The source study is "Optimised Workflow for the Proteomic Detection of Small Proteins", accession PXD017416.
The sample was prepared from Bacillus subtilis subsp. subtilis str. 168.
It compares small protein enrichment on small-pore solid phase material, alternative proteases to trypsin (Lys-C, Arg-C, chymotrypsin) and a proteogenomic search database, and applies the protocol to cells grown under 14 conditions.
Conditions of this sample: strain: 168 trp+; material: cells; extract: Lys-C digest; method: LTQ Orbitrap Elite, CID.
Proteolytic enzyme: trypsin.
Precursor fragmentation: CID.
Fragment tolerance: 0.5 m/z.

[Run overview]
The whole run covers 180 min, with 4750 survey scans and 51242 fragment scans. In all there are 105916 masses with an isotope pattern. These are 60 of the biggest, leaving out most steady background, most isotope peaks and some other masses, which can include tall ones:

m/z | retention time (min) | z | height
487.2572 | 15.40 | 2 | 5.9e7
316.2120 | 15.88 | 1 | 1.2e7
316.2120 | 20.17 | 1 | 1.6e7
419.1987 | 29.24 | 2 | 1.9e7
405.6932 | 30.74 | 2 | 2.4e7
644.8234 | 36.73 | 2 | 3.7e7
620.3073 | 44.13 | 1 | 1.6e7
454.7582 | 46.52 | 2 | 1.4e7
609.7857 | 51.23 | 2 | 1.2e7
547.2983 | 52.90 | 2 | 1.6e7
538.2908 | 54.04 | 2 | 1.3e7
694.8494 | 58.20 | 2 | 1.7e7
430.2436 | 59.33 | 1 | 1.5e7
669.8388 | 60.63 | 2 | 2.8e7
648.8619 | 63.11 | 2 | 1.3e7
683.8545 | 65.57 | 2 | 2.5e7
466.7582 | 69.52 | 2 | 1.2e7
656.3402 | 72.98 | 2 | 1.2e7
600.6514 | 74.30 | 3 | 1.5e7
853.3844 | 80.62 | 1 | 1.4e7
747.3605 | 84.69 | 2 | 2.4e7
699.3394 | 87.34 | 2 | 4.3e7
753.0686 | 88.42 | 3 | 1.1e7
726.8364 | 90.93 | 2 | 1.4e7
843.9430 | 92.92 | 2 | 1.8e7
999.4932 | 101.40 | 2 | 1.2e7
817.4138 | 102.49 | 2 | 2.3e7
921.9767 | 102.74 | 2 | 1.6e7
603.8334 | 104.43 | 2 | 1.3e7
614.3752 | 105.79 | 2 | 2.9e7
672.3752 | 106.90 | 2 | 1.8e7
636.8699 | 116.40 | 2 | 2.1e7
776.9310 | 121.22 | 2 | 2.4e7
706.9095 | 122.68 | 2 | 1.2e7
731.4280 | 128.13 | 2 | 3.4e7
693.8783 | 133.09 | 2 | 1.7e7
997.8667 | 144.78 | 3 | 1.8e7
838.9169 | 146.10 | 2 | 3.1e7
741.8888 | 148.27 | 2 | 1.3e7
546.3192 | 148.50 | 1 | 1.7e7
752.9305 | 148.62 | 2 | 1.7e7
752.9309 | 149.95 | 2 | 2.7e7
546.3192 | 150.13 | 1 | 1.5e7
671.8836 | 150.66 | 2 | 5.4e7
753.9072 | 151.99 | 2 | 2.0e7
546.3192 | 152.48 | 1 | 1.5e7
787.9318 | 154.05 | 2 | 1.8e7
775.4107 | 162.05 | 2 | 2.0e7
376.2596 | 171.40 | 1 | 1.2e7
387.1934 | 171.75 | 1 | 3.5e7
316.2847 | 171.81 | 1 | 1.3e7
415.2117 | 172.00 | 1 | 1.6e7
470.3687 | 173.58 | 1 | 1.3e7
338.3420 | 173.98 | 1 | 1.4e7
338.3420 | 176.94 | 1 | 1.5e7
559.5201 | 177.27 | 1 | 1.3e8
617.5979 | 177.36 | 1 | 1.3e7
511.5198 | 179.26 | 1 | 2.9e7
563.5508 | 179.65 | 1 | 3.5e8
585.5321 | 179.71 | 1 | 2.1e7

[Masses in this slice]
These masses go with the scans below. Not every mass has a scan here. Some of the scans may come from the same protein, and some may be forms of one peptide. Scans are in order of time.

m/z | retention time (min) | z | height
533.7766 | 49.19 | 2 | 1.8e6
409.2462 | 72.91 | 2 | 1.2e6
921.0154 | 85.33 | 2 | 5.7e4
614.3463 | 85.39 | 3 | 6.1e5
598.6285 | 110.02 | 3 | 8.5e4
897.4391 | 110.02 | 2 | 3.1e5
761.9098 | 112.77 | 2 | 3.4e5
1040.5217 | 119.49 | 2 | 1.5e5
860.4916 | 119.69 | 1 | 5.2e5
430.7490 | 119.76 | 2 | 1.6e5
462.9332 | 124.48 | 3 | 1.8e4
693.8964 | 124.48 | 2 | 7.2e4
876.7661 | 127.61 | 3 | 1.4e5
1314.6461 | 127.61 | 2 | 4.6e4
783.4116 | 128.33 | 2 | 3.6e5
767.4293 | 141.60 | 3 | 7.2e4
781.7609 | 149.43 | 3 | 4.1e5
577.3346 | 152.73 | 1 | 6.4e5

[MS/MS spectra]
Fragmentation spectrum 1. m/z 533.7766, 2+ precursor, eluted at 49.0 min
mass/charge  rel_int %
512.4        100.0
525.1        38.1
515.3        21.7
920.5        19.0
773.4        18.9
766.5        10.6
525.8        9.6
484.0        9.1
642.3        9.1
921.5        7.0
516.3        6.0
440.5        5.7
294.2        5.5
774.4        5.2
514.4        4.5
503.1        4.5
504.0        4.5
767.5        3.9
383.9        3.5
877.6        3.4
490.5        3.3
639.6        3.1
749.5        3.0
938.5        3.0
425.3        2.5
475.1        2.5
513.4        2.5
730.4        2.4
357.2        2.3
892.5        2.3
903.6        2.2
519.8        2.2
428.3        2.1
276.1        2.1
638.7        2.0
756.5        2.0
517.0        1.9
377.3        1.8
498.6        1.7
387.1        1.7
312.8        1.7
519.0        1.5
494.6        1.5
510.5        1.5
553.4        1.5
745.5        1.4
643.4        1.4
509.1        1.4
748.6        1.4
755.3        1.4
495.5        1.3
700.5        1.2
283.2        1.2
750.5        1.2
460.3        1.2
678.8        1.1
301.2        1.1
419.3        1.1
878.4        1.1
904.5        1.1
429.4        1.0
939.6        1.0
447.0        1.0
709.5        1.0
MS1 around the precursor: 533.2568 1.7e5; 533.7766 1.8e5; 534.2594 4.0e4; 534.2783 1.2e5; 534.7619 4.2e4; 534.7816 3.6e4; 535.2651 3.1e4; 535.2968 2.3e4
Top candidate: (carb)-GSLGRQMFK (prob. 90%)
Source protein: Large ribosomal subunit protein uL13 (rplM, P70974)
Labelled peaks:
525.1  precursor-H2O++
920.5  b8
773.4  b7
766.5  y6
484.0  y8++
642.3  b6
921.5  b8 M+1
440.5  y7++
294.2  y2
774.4  b7 M+1
514.4  b5
767.5  y6 M+1
383.9  y6++
749.5  y6-NH3
425.3  y3
892.5  a8
643.4  b6 M+1
750.5  y6-NH3 M+1

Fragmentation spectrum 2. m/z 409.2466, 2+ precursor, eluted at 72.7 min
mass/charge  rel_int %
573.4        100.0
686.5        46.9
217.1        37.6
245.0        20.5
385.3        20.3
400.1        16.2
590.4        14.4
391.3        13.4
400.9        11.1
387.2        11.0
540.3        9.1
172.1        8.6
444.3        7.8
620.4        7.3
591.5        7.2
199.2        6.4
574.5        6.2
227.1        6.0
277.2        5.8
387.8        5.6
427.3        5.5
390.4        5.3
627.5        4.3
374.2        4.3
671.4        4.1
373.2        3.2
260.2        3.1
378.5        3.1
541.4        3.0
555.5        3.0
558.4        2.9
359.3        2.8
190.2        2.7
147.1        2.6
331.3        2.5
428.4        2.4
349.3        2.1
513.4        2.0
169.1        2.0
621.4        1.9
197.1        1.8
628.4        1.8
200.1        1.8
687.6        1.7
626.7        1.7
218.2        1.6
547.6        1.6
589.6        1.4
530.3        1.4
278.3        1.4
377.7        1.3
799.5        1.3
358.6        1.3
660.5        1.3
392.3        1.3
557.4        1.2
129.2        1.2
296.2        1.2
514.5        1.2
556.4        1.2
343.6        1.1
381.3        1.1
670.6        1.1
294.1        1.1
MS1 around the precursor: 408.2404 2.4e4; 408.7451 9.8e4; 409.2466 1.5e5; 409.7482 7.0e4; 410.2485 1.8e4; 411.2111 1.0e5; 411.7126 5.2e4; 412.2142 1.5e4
Top candidate: MLELAIK (prob. 99%)
Source protein: Large ribosomal subunit protein uL13 (rplM, P70974)
Labelled peaks:
573.4  y5
686.5  y6
217.1  a2
245.0  b2
400.1  precursor-H2O++
540.3  b5-H2O
444.3  y4
574.5  y5 M+1
227.1  b2-H2O
427.3  y4-NH3
374.2  b3
671.4  b6
260.2  y2
541.4  b5-H2O M+1
555.5  y5-H2O
558.4  b5
147.1  y1
331.3  y3
687.6  y6 M+1

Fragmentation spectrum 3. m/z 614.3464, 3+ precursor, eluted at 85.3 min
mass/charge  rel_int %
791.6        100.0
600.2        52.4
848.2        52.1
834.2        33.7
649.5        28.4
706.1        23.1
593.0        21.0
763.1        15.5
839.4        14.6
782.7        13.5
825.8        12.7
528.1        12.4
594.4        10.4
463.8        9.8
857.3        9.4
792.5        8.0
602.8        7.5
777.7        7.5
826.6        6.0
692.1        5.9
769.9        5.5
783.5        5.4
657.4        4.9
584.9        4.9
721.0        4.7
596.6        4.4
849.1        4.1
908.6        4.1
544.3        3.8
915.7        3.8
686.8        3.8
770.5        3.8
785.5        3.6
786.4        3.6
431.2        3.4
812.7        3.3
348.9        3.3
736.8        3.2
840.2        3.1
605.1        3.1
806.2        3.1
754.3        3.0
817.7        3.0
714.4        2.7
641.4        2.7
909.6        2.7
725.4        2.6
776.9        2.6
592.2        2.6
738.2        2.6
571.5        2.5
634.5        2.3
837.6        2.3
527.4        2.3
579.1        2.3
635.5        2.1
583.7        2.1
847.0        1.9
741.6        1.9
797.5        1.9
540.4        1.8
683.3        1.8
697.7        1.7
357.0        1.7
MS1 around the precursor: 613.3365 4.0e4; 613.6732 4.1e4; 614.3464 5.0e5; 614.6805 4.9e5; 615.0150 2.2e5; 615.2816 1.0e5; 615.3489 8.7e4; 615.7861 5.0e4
Top candidate: (carb)-GIRVARTEEELINGIK (prob. 85%)
Source protein: Biotin carboxylase 1 (accC1, P49787)
Labelled peaks:
791.6  b14++
848.2  b15++
649.5  b11++
706.1  b12++
593.0  b10++
763.1  b13++
839.4  b15-H2O++ or b15-NH3++
782.7  b14-H2O++
528.1  b14+++ or b9++
463.8  b8++
657.4  y6
544.3  y5
431.2  y4
797.5  b7

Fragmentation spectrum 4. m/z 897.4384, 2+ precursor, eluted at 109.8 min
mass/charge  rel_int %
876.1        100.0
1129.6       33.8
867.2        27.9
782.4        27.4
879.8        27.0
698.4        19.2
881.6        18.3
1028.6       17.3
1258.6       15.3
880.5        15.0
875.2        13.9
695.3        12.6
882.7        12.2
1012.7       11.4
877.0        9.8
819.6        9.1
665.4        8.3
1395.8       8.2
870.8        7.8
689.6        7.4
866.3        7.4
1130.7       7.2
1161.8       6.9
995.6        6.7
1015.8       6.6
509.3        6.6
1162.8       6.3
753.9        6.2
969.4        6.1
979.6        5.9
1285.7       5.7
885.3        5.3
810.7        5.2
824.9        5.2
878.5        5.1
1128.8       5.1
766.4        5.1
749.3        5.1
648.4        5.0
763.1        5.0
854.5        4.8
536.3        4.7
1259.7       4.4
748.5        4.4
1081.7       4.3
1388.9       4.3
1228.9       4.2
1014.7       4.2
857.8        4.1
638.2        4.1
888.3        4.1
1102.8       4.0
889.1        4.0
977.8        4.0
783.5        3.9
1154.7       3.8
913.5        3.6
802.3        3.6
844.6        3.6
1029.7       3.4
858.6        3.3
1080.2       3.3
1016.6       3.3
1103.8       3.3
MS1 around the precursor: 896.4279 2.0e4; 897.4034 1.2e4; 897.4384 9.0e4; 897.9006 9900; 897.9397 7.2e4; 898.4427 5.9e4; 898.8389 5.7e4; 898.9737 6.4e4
Top candidate: (carb)-LLEHETFVSGEFNTK (prob. 85%)
Source protein: Biotin carboxylase 1 (accC1, P49787)
Labelled peaks:
1129.6  y10
782.4  y7
698.4  y12++
881.6  y8
1028.6  y9
1258.6  y11
695.3  y6
882.7  y8 M+1
1012.7  b8
819.6  y14++
665.4  b5
1395.8  y12
1130.7  y10 M+1
509.3  y4
1285.7  b11
766.4  b6
536.3  b4
1259.7  y11 M+1
748.5  b6-H2O
1081.7  b9-H2O
783.5  y7 M+1
913.5  b7
1029.7  y9 M+1

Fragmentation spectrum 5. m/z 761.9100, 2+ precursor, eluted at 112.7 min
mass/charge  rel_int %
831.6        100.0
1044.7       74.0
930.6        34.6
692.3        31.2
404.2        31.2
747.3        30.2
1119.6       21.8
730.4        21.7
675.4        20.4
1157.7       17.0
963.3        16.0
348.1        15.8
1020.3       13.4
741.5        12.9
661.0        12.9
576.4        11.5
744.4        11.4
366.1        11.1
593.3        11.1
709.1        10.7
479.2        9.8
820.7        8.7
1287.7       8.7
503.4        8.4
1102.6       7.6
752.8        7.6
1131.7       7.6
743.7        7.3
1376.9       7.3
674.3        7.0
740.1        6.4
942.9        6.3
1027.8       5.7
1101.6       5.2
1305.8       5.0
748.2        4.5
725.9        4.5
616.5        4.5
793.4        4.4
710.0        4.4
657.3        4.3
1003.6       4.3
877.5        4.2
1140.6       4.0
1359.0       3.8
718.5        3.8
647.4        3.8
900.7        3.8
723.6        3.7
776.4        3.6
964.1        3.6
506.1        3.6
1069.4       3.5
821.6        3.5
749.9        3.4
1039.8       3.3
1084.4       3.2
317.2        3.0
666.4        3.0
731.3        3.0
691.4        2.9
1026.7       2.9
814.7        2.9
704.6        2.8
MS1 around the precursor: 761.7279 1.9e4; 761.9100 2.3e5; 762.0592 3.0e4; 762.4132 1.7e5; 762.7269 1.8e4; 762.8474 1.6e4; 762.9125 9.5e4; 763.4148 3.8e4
Top candidate: DSYLNVTNIVSVAK (prob. 99%)
Source protein: Biotin carboxylase 1 (accC1, P49787)
Labelled peaks:
831.6  y8
1044.7  y10
930.6  y9
692.3  b6
404.2  y4
1119.6  b10
730.4  y7
675.4  b6-NH3
1157.7  y11
348.1  b3-H2O
661.0  y12++
576.4  b5-NH3
366.1  b3
593.3  b5
479.2  b4
1287.7  b12-H2O
503.4  y5
1102.6  b10-NH3
674.3  b6-H2O
1101.6  b10-H2O
1305.8  b12
616.5  y6
793.4  b7
1003.6  b9-NH3
1140.6  y11-NH3
776.4  b7-NH3
317.2  y3
731.3  y7 M+1
704.6  y13++

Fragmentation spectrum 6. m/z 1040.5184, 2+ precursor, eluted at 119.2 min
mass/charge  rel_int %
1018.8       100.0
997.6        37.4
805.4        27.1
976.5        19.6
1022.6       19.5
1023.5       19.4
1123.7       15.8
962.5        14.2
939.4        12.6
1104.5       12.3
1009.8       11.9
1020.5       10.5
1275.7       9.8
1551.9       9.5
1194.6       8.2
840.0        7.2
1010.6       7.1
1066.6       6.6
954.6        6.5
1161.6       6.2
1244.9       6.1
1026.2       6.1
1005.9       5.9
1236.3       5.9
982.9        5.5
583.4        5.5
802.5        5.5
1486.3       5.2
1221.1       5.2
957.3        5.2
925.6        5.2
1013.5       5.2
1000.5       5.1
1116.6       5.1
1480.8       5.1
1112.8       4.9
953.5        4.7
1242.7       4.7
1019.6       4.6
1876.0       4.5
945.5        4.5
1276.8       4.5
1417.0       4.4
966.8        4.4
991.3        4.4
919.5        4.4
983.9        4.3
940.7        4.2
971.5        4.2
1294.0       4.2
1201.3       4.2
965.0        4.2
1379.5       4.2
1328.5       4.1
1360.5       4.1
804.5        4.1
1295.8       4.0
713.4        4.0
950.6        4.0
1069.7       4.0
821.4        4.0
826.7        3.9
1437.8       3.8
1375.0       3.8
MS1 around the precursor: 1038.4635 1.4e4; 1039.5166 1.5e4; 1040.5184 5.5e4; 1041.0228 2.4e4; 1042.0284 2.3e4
Top candidate: (carb)-ITQQEAATAFGNPGVYIEK (prob. 35%)
Source protein: Biotin carboxylase 1 (accC1, P49787), if the peptide is right
Labelled peaks:
805.4  y7
976.5  y9
1123.7  y10
962.5  y18++
939.4  b9-H2O
1104.5  b10
1275.7  b12
1194.6  y11
1161.6  b11
1276.8  b12 M+1
919.5  y8
1437.8  y14

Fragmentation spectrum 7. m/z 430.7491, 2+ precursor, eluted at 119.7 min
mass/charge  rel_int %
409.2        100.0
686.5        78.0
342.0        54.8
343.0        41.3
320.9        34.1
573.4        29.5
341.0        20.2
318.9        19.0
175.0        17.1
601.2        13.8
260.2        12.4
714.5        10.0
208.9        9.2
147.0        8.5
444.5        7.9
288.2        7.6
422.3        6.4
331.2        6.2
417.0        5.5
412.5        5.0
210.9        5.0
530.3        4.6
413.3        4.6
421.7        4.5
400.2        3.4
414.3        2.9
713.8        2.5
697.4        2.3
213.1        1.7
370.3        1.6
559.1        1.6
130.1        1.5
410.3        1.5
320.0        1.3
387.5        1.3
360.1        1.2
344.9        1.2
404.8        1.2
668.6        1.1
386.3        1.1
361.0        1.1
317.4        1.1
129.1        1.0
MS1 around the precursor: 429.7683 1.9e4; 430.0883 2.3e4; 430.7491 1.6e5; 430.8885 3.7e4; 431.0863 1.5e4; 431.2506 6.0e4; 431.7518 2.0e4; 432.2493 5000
Compared with scan 2, this peptide measures about 43.00 Da heavier. Shared peaks include that scan's y3, y4, y5 and y6. Shifted by that mass: scan 2's b2 to 288.2, b3 to 417.0, b5 to 601.2, b6 to 714.5.
Top candidate: (carb)-MLELAIK (prob. 90%)
Source protein: Large ribosomal subunit protein uL13 (rplM, P70974)
Labelled peaks:
686.5  y6
573.4  y5
175.0  b1
601.2  b5
260.2  y2 or a2
714.5  b6
147.0  y1 or a1
444.5  y4
288.2  b2
331.2  y3
417.0  b3
530.3  b4
400.2  b3-NH3

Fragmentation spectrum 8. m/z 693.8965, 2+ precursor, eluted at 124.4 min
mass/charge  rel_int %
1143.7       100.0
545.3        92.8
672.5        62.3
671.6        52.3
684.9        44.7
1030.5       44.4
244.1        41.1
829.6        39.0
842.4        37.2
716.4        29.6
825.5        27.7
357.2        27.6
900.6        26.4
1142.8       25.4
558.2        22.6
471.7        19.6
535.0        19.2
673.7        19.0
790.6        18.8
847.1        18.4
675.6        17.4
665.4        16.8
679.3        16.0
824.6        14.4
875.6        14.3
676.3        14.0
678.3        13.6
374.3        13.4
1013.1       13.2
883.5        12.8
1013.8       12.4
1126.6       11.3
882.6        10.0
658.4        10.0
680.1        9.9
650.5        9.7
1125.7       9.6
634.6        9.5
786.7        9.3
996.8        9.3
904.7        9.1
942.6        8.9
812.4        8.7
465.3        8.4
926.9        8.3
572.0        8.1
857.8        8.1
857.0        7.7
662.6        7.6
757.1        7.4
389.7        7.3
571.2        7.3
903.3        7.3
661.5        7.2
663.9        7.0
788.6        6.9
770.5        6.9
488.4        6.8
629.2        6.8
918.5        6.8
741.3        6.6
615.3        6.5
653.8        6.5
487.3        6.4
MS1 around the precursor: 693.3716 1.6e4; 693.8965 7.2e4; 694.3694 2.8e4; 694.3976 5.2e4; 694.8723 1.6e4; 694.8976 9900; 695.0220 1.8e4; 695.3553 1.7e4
Against scan 2, the neutral mass is about 569.30 Da heavier. Shared peaks include scan 2's b3, b5 and b6. Moved by the same mass: that scan's y1 to 716.4 (y6 here), y2 to 829.6 (y7 here), y3 to 900.6 (y8 here), y4 to 1013.8 (y9 here), y5 to 1142.8 (y10 here).
Top candidate: MLELAIK(carb)GMLPK (prob. 90%)
Source protein: Large ribosomal subunit protein uL13 (rplM, P70974)
Labelled peaks:
1143.7  b10
545.3  y5
671.6  b6
684.9  precursor-H2O++
1030.5  b9
244.1  y2
829.6  y7
842.4  b7
716.4  y6
825.5  b7-NH3
357.2  y3
900.6  y8
1142.8  y10
558.2  b5
374.3  b3
883.5  y8-NH3
1013.8  y9
1126.6  b10-NH3
882.6  b8-NH3 or y8-H2O
1125.7  b10-H2O or y10-NH3
812.4  y7-NH3
572.0  y10++
488.4  y4
487.3  b4

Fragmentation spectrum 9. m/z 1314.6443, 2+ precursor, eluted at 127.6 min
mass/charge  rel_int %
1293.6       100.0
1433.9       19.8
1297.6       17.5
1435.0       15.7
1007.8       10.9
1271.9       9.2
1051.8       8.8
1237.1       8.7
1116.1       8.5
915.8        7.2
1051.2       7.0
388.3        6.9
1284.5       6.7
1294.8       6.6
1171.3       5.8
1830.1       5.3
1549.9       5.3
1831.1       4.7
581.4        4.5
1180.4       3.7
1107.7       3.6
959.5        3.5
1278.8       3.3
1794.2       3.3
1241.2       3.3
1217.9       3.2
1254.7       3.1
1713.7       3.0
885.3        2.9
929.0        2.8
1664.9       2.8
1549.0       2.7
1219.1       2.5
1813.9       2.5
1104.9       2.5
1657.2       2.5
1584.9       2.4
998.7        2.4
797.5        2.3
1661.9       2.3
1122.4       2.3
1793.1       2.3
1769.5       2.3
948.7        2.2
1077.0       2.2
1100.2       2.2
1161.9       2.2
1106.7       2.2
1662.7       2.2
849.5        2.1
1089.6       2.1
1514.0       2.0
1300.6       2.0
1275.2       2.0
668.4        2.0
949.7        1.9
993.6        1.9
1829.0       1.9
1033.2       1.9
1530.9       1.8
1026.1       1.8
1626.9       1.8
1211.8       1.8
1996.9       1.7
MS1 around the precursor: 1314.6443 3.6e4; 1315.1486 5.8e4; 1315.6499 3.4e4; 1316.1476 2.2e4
Top candidate: (carb)-LLEESPSPALDSEIREQMGDAAVK (prob. 85%)
Source protein: Biotin carboxylase 1 (accC1, P49787)
Labelled peaks:
1433.9  y13
1435.0  y13 M+1
1007.8  y19++
1237.1  y23++
915.8  y17++
1051.2  y20++
388.3  y4
1830.1  y17
1831.1  y17 M+1
1180.4  y22++
1217.9  y11
1254.7  a12
1549.0  y14
1104.9  y10
1661.9  y15
1793.1  b16-NH3
948.7  y9
1662.7  y15 M+1
1530.9  y14-H2O

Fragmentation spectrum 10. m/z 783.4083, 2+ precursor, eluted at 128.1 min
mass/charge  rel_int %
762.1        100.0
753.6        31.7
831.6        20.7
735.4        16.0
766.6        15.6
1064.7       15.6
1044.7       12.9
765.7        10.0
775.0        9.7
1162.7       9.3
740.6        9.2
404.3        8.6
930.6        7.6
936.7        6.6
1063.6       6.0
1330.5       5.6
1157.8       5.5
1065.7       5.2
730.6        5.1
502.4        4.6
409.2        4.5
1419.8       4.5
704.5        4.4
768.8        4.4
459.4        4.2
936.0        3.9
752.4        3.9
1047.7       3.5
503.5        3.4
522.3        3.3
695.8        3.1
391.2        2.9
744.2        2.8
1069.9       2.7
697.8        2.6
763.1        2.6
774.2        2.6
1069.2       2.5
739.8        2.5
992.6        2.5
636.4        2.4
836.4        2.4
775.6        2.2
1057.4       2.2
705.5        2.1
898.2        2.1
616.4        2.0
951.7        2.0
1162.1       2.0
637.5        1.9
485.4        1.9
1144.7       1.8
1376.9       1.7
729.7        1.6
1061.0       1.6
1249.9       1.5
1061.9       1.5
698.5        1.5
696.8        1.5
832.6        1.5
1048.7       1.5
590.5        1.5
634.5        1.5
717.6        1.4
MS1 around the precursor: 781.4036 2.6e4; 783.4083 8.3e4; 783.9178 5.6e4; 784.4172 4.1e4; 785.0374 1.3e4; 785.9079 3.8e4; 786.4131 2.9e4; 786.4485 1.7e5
Against scan 5, the neutral mass is about 43.00 Da heavier. Shared peaks include that scan's y4, y6, y7, y8, y9, y10, y11 and y13++. Shifted by that mass: that scan's b3 to 409.2, b4 to 522.3, b5 to 636.4, b6 to 735.4, b7 to 836.4.
Top candidate: (carb)-DSYLNVTNIVSVAK (prob. 85%)
Source protein: Biotin carboxylase 1 (accC1, P49787)
Labelled peaks:
831.6  y8
735.4  b6
1044.7  y10
1162.7  b10
404.3  y4
930.6  y9
1063.6  b9
1157.8  y11
730.6  y7
409.2  b3
1419.8  b13
704.5  y13++
522.3  b4
391.2  b3-H2O
636.4  b5
836.4  b7
616.4  y6
1144.7  b10-H2O
832.6  y8 M+1

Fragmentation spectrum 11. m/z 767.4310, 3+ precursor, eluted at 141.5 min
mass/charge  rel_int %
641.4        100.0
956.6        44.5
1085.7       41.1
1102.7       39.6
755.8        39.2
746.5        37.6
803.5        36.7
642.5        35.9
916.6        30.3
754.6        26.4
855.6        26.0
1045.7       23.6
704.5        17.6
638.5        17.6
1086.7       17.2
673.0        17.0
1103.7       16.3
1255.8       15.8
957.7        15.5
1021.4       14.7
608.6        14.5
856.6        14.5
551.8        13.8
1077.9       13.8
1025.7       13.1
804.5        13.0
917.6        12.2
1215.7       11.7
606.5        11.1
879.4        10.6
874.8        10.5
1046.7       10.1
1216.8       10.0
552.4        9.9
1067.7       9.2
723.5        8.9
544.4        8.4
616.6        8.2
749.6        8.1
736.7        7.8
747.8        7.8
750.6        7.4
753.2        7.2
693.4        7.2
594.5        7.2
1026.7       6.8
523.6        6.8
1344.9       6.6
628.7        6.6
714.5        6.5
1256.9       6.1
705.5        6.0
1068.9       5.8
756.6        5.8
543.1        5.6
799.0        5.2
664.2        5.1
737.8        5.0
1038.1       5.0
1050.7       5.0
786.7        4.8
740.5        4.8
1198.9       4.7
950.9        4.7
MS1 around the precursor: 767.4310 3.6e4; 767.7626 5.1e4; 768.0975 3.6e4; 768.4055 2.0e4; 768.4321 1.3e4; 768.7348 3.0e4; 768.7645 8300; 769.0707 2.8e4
Top candidate: RALSEFVIEGIETTIPFHLK (prob. 90%)
Source protein: Biotin carboxylase 1 (accC1, P49787)
Labelled peaks:
641.4  y5
956.6  y8
1085.7  y9
1102.7  b10
803.5  b7
642.5  y5 M+1
916.6  b8
754.6  y6
855.6  y7
1045.7  b9
704.5  b6
1086.7  y9 M+1
673.0  b12++
1103.7  b10 M+1
1255.8  y11
957.7  y8 M+1
1021.4  b18++
608.6  b11++
856.6  y7 M+1
551.8  b10++
1077.9  b19++
804.5  b7 M+1
917.6  b8 M+1
1215.7  b11
879.4  b16++
1046.7  b9 M+1
1216.8  b11 M+1
1067.7  y9-H2O
723.5  b13++
544.4  y4
749.6  y13++
523.6  b9++
1344.9  b12
628.7  y11++
714.5  b13-H2O++
1256.9  y11 M+1
705.5  b6 M+1
1068.9  y9-H2O M+1
799.0  y14++
740.5  y13-H2O++
1198.9  y10

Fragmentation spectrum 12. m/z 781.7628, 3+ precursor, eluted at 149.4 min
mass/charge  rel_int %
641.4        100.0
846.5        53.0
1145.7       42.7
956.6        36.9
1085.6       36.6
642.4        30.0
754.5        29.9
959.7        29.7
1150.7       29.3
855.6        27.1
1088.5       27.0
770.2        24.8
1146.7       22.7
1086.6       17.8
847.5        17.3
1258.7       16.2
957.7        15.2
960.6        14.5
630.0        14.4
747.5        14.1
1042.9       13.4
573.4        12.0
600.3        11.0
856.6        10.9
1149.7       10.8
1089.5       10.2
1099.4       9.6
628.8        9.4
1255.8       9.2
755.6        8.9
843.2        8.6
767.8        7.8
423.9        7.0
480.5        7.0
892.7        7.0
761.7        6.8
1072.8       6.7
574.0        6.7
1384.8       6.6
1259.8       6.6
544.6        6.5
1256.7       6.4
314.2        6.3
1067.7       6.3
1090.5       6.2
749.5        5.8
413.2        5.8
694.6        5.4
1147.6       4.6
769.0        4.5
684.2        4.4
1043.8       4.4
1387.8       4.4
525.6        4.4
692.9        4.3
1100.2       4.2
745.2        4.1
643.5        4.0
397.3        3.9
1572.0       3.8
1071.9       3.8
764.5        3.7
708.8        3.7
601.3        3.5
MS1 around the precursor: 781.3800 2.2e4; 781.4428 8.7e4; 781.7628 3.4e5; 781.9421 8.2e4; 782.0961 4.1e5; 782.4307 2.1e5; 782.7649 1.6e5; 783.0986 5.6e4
Against scan 11, this peptide measures about 43.00 Da heavier. Recurring here: that scan's y5, y6, y7, y8, y9, y11, y11++ and y13++. Moved by the same mass: scan 11's b6 to 747.5, b7 to 846.5, b8 to 959.7, b9 to 1088.5, b10 to 1145.7.
Top candidate: (carb)-RALSEFVIEGIETTIPFHLK (prob. 60%)
Source protein: Biotin carboxylase 1 (accC1, P49787), if the peptide is right
Labelled peaks:
641.4  y5
846.5  b7
1145.7  b10
956.6  y8
1085.6  y9
642.4  y5 M+1
754.5  y6
959.7  b8
855.6  y7
1088.5  b9
1146.7  b10 M+1
1086.6  y9 M+1
847.5  b7 M+1
1258.7  b11
957.7  y8 M+1
960.6  b8 M+1
630.0  b11++
747.5  b6
1042.9  b18++
573.4  b10++
600.3  b5
856.6  y7 M+1
1089.5  b9 M+1
1099.4  b19++
628.8  y11++
1255.8  y11
755.6  y6 M+1
843.2  b15-H2O++
423.9  b7++
480.5  b8++
1072.8  y19++
1384.8  y12
1259.8  b11 M+1
1256.7  y11 M+1
749.5  y13++
694.6  b12++
1387.8  b12
692.9  y12++
745.2  b13++
397.3  y3
601.3  b5 M+1

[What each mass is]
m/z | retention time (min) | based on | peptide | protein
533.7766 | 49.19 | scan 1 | (carb)-GSLGRQMFK | rplM
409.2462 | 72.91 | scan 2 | MLELAIK | rplM
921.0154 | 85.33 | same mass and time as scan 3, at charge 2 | (carb)-GIRVARTEEELINGIK | accC1
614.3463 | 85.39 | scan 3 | (carb)-GIRVARTEEELINGIK | accC1
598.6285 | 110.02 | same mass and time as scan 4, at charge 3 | (carb)-LLEHETFVSGEFNTK | accC1
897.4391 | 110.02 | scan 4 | (carb)-LLEHETFVSGEFNTK | accC1
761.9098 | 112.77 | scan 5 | DSYLNVTNIVSVAK | accC1
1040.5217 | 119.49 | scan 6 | (carb)-ITQQEAATAFGNPGVYIEK (only a guess) | accC1, if the peptide is right
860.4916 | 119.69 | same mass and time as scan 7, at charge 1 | (carb)-MLELAIK | rplM
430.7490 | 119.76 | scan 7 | (carb)-MLELAIK | rplM
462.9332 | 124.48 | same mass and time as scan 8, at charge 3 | MLELAIK(carb)GMLPK | rplM
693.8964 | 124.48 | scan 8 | MLELAIK(carb)GMLPK | rplM
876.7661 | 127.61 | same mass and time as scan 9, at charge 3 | (carb)-LLEESPSPALDSEIREQMGDAAVK | accC1
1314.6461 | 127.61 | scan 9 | (carb)-LLEESPSPALDSEIREQMGDAAVK | accC1
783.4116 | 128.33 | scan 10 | (carb)-DSYLNVTNIVSVAK | accC1
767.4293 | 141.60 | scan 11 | RALSEFVIEGIETTIPFHLK | accC1
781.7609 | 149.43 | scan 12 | (carb)-RALSEFVIEGIETTIPFHLK (uncertain) | accC1, if the peptide is right
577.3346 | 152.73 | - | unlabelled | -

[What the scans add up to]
- Scans 1, 2, 7 and 8: 3 peptides of Large ribosomal subunit protein uL13 (rplM, P70974). These scans cover residues 101-121 of its 145 residues.
- Scans 3, 4, 5, 9, 10 and 11: 5 peptides of Biotin carboxylase 1 (accC1, P49787). These scans cover residues 58-71, 167-182, 238-261 and 406-440 of its 450 residues. Scans 6 and 12 may belong here too.